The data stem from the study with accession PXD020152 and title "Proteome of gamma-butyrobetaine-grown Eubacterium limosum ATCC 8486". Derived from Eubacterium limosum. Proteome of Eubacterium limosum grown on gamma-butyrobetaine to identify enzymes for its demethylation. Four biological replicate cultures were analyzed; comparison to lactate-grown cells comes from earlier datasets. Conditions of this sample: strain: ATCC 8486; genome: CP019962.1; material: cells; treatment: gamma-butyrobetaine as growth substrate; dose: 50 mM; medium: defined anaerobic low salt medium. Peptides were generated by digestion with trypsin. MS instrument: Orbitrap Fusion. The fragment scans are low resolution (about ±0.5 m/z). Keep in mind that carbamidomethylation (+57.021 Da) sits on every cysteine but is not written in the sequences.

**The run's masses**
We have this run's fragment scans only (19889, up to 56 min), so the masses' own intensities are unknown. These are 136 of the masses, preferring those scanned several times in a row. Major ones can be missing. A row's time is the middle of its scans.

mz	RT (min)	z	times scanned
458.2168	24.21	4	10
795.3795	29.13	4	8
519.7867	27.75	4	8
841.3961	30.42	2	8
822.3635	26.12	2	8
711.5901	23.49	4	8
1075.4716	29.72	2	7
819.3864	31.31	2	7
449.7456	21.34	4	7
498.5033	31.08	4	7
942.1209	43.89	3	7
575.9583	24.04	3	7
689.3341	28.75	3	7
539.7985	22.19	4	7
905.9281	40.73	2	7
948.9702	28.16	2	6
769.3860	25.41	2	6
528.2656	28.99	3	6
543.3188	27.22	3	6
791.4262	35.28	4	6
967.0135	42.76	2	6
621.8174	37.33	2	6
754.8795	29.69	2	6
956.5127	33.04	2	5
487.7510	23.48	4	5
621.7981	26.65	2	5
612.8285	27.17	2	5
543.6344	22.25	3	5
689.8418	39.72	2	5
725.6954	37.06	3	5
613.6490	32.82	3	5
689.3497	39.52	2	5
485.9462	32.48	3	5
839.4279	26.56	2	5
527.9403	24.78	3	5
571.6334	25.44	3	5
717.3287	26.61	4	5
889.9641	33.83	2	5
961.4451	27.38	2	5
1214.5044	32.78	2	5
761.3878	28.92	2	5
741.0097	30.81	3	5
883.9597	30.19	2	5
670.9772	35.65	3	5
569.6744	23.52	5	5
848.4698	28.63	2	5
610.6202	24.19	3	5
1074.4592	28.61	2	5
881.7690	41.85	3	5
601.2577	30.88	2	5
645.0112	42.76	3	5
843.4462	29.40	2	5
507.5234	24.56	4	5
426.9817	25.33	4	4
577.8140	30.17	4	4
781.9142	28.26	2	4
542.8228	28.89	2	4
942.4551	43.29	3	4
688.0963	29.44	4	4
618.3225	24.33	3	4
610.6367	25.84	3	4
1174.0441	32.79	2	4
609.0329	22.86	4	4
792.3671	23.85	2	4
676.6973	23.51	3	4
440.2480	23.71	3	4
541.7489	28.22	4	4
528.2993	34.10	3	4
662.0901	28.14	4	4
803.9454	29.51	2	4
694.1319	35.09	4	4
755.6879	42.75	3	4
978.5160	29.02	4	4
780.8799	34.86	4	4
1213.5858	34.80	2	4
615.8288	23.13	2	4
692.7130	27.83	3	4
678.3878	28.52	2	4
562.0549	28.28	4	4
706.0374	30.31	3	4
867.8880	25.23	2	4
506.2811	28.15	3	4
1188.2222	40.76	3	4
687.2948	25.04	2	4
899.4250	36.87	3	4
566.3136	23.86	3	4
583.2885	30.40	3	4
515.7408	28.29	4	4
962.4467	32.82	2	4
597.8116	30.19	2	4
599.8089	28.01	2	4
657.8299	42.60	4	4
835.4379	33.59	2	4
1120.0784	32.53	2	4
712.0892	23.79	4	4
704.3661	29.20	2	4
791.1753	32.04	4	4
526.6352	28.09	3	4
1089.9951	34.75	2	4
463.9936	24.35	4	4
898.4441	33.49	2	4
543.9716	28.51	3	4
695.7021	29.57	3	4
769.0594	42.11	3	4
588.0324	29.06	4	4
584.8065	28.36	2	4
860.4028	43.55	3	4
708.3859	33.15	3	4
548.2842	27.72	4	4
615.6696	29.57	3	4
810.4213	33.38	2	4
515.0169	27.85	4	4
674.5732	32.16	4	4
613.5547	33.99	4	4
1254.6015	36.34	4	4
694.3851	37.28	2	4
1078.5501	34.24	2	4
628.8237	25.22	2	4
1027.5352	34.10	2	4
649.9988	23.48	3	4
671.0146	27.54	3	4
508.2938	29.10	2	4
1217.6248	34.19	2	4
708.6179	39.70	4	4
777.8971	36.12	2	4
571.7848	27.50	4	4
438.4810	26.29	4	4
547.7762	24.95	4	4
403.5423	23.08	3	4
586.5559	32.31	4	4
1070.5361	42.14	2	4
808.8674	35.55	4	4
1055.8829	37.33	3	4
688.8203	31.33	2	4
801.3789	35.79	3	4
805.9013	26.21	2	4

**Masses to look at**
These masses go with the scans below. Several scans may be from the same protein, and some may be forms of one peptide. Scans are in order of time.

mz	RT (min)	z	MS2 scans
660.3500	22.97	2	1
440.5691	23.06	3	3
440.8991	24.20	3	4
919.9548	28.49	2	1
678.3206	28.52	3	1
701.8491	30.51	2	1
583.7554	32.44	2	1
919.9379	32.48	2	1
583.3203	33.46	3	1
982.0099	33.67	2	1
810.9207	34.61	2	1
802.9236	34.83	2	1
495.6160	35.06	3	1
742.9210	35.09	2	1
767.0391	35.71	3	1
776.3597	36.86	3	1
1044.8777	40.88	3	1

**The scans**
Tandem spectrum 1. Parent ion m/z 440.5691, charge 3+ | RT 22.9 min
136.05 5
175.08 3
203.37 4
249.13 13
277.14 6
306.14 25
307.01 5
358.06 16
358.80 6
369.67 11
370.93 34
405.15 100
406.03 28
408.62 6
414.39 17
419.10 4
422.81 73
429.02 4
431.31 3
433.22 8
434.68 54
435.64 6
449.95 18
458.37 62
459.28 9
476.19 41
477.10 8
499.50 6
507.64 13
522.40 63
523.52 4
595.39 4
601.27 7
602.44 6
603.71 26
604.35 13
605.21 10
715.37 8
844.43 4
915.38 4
Best hit: LYRPANEAVMR
Est. probability: 99%
Source protein: Large ribosomal subunit protein bL20 (rplT, A0A0U2WUP4)
Ion assignments: imm. Y at 136.05, y1 at 175.08, a2 at 249.13, b2 at 277.14, y2 at 306.14, b6(2+) at 358.06, y3 at 405.15, y3 isotope at 406.03, b7(2+) at 422.81, b3 at 433.22, p-H2O(3+) at 434.68, b8(2+) at 458.37, y4 at 476.19, y4 isotope at 477.10, b9(2+) at 507.64, y9(2+) at 522.40, b5 at 601.27, y10(2+) at 603.71, b6 at 715.37, b7 at 844.43, b8 at 915.38

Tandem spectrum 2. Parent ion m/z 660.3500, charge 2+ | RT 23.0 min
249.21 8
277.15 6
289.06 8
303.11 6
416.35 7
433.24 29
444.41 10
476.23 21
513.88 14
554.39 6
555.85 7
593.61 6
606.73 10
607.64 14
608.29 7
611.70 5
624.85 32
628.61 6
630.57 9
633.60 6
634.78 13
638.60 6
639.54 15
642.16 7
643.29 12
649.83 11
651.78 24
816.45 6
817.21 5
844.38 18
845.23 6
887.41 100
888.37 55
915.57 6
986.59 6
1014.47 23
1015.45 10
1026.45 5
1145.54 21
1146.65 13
The same neutral mass as scan 1, at another charge and at about the same time. Recurring here: scan 1's b2, b3, b7, b8 and y4.
Best hit: LYRPANEAVMR
Est. probability: 99%
Source protein: Large ribosomal subunit protein bL20 (rplT, A0A0U2WUP4)
Ion assignments: a2 at 249.21, b2 at 277.15, y2-NH3 at 289.06, y5(2+) at 303.11, b3 at 433.24, y8(2+) at 444.41, y4 at 476.23, a7 at 816.45, b7 at 844.38, b7 isotope at 845.23, y8 at 887.41, y8 isotope at 888.37, b8 at 915.57, a9 at 986.59, b9 at 1014.47, b9 isotope at 1015.45, y9-NH3 at 1026.45, b10 at 1145.54, b10 isotope at 1146.65

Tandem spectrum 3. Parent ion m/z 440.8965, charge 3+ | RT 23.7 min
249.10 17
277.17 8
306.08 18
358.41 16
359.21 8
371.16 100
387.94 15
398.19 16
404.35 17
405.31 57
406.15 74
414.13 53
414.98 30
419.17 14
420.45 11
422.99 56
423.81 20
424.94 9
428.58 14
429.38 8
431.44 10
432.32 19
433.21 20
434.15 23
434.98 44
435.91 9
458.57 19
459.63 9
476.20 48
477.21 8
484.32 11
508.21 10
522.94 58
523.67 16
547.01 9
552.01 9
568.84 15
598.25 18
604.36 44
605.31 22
Relative to scan 1, the neutral mass is about 0.98 Da heavier. Recurring here: that scan's b2, b3, b7(2+), y2 and y4.
Best hit: LYRPAN[Deamidated]EAVMR
Est. probability: 90%
Source protein: Large ribosomal subunit protein bL20 (rplT, A0A0U2WUP4)
Ion assignments: a2 at 249.10, b2 at 277.17, y2 at 306.08, y3 or a3 at 405.31, b7(2+) at 422.99, b3 at 433.21, p-H2O(3+) at 434.98, y4 at 476.20, y4 isotope at 477.21, b9(2+) at 508.21, y9(2+) at 522.94, y10(2+) at 604.36

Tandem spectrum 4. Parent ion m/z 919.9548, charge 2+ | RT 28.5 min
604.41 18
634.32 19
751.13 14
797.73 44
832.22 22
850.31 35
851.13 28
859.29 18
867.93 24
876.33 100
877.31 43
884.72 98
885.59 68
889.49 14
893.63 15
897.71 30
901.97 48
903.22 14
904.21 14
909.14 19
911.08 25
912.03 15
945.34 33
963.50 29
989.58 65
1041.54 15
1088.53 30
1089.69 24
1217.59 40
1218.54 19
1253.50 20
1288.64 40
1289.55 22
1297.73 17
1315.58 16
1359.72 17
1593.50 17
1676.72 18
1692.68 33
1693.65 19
Best hit: AYSGTAAEVLNQCEVVK
Est. probability: 99%
Source protein: YigZ family protein (PTZ04_12060, A0ABT5UPV9)
Ion assignments: y5 at 634.32, b9 at 850.31, y7-NH3 at 859.29, y7 at 876.33, y7 isotope at 877.31, y16(2+) at 884.72, p-H2O(2+) at 911.08, b10 at 963.50, y8 at 989.58, y9 at 1088.53, y9 isotope at 1089.69, y10 at 1217.59, y10 isotope at 1218.54, y11 at 1288.64, y11 isotope at 1289.55, y12 at 1359.72, b16 at 1692.68, b16 isotope at 1693.65

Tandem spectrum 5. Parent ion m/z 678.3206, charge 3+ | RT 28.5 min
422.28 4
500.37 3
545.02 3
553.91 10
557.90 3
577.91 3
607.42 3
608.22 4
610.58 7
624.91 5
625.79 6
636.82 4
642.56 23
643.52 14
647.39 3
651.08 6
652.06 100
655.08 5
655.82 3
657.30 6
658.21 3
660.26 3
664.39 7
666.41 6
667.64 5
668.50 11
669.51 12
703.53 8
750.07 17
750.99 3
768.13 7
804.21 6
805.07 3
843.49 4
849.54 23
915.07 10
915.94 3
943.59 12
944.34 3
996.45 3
Best hit: FGMYEPIHGSAPDIAGQDK
Est. probability: 90%
Source protein: 3-isopropylmalate dehydrogenase (leuB, A0AAC9QY65)
Ion assignments: y13(2+) at 655.08, y14(2+) at 703.53, y8 at 843.49, y16(2+) at 849.54, y17(2+) at 915.07, y18(2+) at 943.59

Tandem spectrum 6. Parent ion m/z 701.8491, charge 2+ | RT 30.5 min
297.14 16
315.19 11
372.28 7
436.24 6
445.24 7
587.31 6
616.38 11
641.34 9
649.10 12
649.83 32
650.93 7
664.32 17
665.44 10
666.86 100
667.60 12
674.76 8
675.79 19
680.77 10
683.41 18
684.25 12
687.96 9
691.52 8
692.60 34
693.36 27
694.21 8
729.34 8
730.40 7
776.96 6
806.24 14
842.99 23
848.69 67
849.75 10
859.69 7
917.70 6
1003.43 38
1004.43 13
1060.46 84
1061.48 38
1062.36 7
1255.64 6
Best hit: GDGIGPEIVEASMK
Est. probability: 90%
Source protein: 3-isopropylmalate dehydrogenase (leuB, A0AAC9QY65)
Ion assignments: a4 at 315.19, a5 at 372.28, y4 at 436.24, y11(2+) at 587.31, y6 at 664.32, p-H2O(2+) at 692.60, y9 at 1003.43, y9 isotope at 1004.43, y10 at 1060.46, y10 isotope at 1061.48

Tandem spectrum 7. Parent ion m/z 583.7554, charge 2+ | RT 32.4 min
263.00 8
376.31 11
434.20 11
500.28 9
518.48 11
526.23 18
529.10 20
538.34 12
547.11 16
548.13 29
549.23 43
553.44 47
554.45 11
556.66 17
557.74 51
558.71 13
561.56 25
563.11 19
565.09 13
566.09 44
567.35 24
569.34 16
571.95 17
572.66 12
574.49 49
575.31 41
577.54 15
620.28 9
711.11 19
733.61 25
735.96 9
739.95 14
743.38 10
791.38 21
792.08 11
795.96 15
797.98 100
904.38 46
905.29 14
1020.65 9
Best hit: FDLDELHYD
Est. probability: 99%
Source protein: BTAD domain-containing putative transcriptional regulator (B2M23_00770, A0AAC9W1S3)
Ion assignments: b2 at 263.00, b3 at 376.31, y3 at 434.20, y4 at 547.11, p-H2O(2+) at 574.49, b5 at 620.28, y6 at 791.38, y7 at 904.38, y7 isotope at 905.29

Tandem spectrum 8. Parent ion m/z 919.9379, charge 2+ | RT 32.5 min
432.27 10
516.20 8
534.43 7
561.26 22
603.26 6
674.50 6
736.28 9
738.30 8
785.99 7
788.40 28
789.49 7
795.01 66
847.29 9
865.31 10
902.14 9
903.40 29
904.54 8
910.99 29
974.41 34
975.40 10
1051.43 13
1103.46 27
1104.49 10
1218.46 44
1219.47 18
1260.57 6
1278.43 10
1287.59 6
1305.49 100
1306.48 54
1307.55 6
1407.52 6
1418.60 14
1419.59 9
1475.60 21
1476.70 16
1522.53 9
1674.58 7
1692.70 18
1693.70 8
Best hit: YSLGLSDEADNIEDAVK
Est. probability: 99%
Source protein: 3-isopropylmalate dehydrogenase (leuB, A0AAC9QY65)
Ion assignments: y4 at 432.27, b5-H2O at 516.20, y5 at 561.26, b6-H2O at 603.26, y6 at 674.50, b7 at 736.28, y14(2+) at 738.30, y15-H2O(2+) at 785.99, y7 at 788.40, y7 isotope at 789.49, y15(2+) at 795.01, b8-H2O at 847.29, b8 at 865.31, y8 at 903.40, y8 isotope at 904.54, p-H2O(2+) at 910.99, y9 at 974.41, y9 isotope at 975.40, b10 at 1051.43, y10 at 1103.46, y10 isotope at 1104.49, y11 at 1218.46, y11 isotope at 1219.47, b12-H2O at 1260.57, b12 at 1278.43, y12-H2O at 1287.59, y12 at 1305.49, y12 isotope at 1306.48, b13 at 1407.52, y13 at 1418.60, y13 isotope at 1419.59, y14 at 1475.60, y14 isotope at 1476.70, b14 at 1522.53, b16-H2O at 1674.58, b16 at 1692.70, b16 isotope at 1693.70

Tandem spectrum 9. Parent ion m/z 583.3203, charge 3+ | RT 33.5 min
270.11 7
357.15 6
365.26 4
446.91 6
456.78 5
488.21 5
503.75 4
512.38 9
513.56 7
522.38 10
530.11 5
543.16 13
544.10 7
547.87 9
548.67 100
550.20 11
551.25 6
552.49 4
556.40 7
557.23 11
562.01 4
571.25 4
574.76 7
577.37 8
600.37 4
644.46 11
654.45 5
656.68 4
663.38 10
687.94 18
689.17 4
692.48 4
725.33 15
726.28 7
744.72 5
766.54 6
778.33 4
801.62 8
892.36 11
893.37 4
Best hit: KILADLAMNDINAFAK
Est. probability: 99%
Source protein: Large ribosomal subunit protein bL20 (rplT, A0A0U2WUP4)
Ion assignments: y3 at 365.26, y9(2+) at 512.38, b10(2+) at 543.16, y10(2+) at 547.87, y5 at 550.20, b6 at 654.45, b12(2+) at 656.68, y6 at 663.38, b13(2+) at 692.48, b7 at 725.33, b7 isotope at 726.28, y7 at 778.33, b15(2+) or y15-H2O(2+) at 801.62, y8 at 892.36, y8 isotope at 893.37

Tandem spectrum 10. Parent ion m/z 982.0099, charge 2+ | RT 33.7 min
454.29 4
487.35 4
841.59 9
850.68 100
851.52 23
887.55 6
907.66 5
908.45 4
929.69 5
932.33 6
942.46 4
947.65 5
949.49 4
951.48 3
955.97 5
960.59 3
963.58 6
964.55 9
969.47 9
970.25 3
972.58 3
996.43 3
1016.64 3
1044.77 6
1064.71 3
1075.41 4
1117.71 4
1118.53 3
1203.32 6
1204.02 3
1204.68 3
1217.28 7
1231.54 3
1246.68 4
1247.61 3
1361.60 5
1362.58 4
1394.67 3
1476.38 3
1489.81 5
Best hit: VYPIQDETEADTILAGVK isolated at M+1
Est. probability: 99%
Source protein: YigZ family protein (PTZ04_12060, A0ABT5UPV9)
Ion assignments: y5 at 487.35, y16-H2O(2+) at 841.59, y16(2+) at 850.68, y9 at 887.55, p-H2O(2+) at 972.58, y10 at 1016.64, b9 at 1075.41, y11 at 1117.71, y12 at 1246.68, y12 isotope at 1247.61, y14 at 1489.81

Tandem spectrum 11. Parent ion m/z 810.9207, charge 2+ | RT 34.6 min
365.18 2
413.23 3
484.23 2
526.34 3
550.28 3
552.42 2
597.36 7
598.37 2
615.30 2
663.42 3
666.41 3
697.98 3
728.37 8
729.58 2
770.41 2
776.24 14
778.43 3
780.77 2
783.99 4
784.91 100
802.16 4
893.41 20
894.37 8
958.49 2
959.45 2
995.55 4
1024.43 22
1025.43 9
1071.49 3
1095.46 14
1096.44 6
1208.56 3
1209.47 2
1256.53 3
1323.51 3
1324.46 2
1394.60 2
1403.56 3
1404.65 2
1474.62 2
Compared with scan 9, this peptide measures about 127.11 Da lighter. Shared peaks include scan 9's y3, y5, y6 and y7.
Best hit: ILADLAMN[Deamidated]DINAFAK
Est. probability: 99%
Source protein: Large ribosomal subunit protein bL20 (rplT, A0A0U2WUP4)
Ion assignments: y3 at 365.18, b4 at 413.23, b5 at 526.34, y5 at 550.28, b6 at 597.36, b6 isotope at 598.37, y6 at 663.42, y13(2+) at 697.98, b7 at 728.37, y7 at 778.43, y8 at 893.41, y8 isotope at 894.37, b9 at 958.49, y9 at 1024.43, y9 isotope at 1025.43, b10 at 1071.49, y10 at 1095.46, y10 isotope at 1096.44, y11 at 1208.56, y11 isotope at 1209.47, b12 at 1256.53, y12 at 1323.51, y12 isotope at 1324.46, y13 at 1394.60, b13 at 1403.56, b13 isotope at 1404.65, b14 at 1474.62

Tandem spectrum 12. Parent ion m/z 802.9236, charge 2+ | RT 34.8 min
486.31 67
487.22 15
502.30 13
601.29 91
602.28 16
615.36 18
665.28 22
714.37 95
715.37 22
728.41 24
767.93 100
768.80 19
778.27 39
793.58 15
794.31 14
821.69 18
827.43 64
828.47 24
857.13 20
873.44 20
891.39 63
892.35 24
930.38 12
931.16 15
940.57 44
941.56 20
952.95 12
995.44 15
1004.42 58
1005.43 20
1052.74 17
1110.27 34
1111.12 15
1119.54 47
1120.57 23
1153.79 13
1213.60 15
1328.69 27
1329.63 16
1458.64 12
Best hit: YLDSGELIIDPLEK
Est. probability: 99%
Source protein: dCTP deaminase, dUMP-forming (dcd, A0AAC9W4D4)
Ion assignments: y4 at 486.31, y4 isotope at 487.22, y5 at 601.29, y5 isotope at 602.28, b6 at 665.28, y6 at 714.37, y6 isotope at 715.37, b7 at 778.27, y7 at 827.43, y7 isotope at 828.47, b8-H2O at 873.44, b8 at 891.39, b8 isotope at 892.35, y8 at 940.57, y8 isotope at 941.56, b9 at 1004.42, b9 isotope at 1005.43, b10 at 1119.54, b10 isotope at 1120.57, y11 at 1213.60, y12 at 1328.69, b13 at 1458.64

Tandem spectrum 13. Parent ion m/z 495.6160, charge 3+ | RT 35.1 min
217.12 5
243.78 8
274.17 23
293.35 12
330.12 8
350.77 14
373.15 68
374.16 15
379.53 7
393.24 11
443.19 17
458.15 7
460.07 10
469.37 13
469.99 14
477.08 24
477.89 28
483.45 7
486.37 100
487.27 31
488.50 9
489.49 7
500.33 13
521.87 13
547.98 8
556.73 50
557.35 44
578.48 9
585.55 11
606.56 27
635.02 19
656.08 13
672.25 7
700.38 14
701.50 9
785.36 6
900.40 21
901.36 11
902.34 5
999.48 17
Best hit: SEIIGDGLDVLVVR
Est. probability: 99%
Source protein: 3-isopropylmalate dehydrogenase (leuB, A0AAC9QY65)
Ion assignments: b2 at 217.12, y4(2+) at 243.78, y2 at 274.17, y5(2+) at 293.35, b3 at 330.12, y6(2+) at 350.77, y3 at 373.15, y3 isotope at 374.16, b8(2+) at 393.24, b4 at 443.19, y4-NH3 at 469.37, y4 at 486.37, y4 isotope at 487.27, b5 or b10(2+) at 500.33, y10(2+) at 521.87, b11-H2O(2+) at 547.98, b11(2+) at 556.73, y11(2+) at 578.48, b12(2+) at 606.56, y12(2+) at 635.02, b13(2+) at 656.08, b7 at 672.25, y6 at 700.38, b8 at 785.36, b9 at 900.40, b9 isotope at 901.36, b10 at 999.48

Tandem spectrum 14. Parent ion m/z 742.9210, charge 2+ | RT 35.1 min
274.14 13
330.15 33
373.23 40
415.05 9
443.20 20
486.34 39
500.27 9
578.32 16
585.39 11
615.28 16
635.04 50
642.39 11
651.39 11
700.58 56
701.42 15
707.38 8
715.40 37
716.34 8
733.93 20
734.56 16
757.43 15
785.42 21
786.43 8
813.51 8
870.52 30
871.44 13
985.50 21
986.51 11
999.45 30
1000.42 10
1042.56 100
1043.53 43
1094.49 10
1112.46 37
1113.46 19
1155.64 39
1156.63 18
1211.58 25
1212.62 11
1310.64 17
Same neutral mass as scan 13, in a different charge state and at about the same time. The peaks in common include that scan's b8, b10, y2, y3, y4, y6, y11(2+) and y12(2+).
Best hit: SEIIGDGLDVLVVR
Est. probability: 99%
Source protein: 3-isopropylmalate dehydrogenase (leuB, A0AAC9QY65)
Ion assignments: y2 at 274.14, b3 at 330.15, y3 at 373.23, b4 at 443.20, y4 at 486.34, b5 at 500.27, y11(2+) at 578.32, y5 at 585.39, b6 at 615.28, y12(2+) at 635.04, y6 at 700.58, y6 isotope at 701.42, p-H2O(2+) at 733.93, b8 at 785.42, b8 isotope at 786.43, y7 at 813.51, y8 at 870.52, y8 isotope at 871.44, y9 at 985.50, y9 isotope at 986.51, b10 at 999.45, b10 isotope at 1000.42, y10 at 1042.56, y10 isotope at 1043.53, b11-H2O at 1094.49, b11 at 1112.46, b11 isotope at 1113.46, y11 at 1155.64, y11 isotope at 1156.63, b12 at 1211.58, b12 isotope at 1212.62, b13 at 1310.64

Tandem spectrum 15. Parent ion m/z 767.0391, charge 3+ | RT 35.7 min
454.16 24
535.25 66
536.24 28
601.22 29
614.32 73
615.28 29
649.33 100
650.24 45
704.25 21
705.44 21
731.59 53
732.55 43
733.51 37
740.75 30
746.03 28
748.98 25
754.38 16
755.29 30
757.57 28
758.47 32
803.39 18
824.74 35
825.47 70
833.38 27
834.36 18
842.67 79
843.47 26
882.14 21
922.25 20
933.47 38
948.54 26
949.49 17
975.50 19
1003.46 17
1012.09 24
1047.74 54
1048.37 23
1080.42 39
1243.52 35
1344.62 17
Best hit: ICQLVFAQMDEEALNPYAGK isolated at M+2
Est. probability: 90%
Source protein: dCTP deaminase, dUMP-forming (dcd, A0AAC9W4D4)
Ion assignments: y5 at 535.25, y5 isotope at 536.24, b5 at 614.32, b5 isotope at 615.28, y6 at 649.33, y6 isotope at 650.24, b14(2+) at 824.74, y8 at 833.38, y8 isotope at 834.36, y15(2+) at 842.67, b15(2+) at 882.14, y17(2+) at 948.54, b17(2+) at 1012.09, b18(2+) at 1047.74

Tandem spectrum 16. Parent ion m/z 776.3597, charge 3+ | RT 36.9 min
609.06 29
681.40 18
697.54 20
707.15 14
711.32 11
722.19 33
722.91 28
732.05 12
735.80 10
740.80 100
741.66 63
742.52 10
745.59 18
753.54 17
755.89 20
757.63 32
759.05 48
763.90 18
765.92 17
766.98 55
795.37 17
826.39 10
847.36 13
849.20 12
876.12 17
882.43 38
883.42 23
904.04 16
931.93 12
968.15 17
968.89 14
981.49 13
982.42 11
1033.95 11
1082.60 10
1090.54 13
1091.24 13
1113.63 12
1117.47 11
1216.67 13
Best hit: unassigned

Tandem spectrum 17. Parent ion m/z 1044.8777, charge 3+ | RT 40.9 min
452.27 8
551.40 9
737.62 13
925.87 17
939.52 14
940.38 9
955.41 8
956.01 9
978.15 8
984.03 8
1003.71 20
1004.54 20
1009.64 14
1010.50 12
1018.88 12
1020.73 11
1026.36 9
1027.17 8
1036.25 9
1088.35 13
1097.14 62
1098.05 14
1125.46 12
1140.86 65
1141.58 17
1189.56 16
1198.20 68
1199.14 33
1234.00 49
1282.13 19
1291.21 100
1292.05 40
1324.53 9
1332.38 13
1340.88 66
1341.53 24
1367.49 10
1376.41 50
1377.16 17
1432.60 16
Best hit: unidentified

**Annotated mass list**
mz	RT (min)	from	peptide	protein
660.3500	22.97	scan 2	LYRPANEAVMR	rplT
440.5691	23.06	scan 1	LYRPANEAVMR	rplT
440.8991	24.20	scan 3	LYRPAN[Deamidated]EAVMR	rplT
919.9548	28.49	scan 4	AYSGTAAEVLNQCEVVK	YigZ family protein (A0ABT5UPV9)
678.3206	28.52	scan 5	FGMYEPIHGSAPDIAGQDK	leuB
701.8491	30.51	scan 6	GDGIGPEIVEASMK	leuB
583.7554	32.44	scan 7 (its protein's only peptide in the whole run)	FDLDELHYD	BTAD domain-containing putative transcriptional regulator (A0AAC9W1S3) (rests on one peptide)
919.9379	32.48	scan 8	YSLGLSDEADNIEDAVK	leuB
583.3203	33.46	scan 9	KILADLAMNDINAFAK	rplT
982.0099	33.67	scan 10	VYPIQDETEADTILAGVK isolated at M+1	YigZ family protein (A0ABT5UPV9)
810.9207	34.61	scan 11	ILADLAMN[Deamidated]DINAFAK	rplT
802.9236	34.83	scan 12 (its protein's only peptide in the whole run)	YLDSGELIIDPLEK	dcd (rests on one peptide)
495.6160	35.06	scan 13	SEIIGDGLDVLVVR	leuB
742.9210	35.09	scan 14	SEIIGDGLDVLVVR	leuB
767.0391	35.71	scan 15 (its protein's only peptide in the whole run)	ICQLVFAQMDEEALNPYAGK isolated at M+2	dcd (rests on one peptide)
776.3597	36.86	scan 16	unassigned	-
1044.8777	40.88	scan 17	unassigned	-

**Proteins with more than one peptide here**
- Scans 1, 2, 3, 9 and 11: 3 peptides of Large ribosomal subunit protein bL20 (rplT, A0A0U2WUP4). These scans cover residues 31-41 and 93-108 of its 118 residues.
- Scans 4 and 10: 2 peptides of YigZ family protein (PTZ04_12060, A0ABT5UPV9). These scans cover residues 28-45 and 116-132 of its 213 residues.
- Scans 5, 6, 8, 13 and 14: 4 peptides of 3-isopropylmalate dehydrogenase (leuB, A0AAC9QY65). These scans cover residues 10-23, 122-135, 270-288 and 304-320 of its 353 residues.
- Scans 12 and 15: 2 peptides of dCTP deaminase, dUMP-forming (dcd, A0AAC9W4D4). These scans cover residues 11-24 and 140-159 of its 180 residues.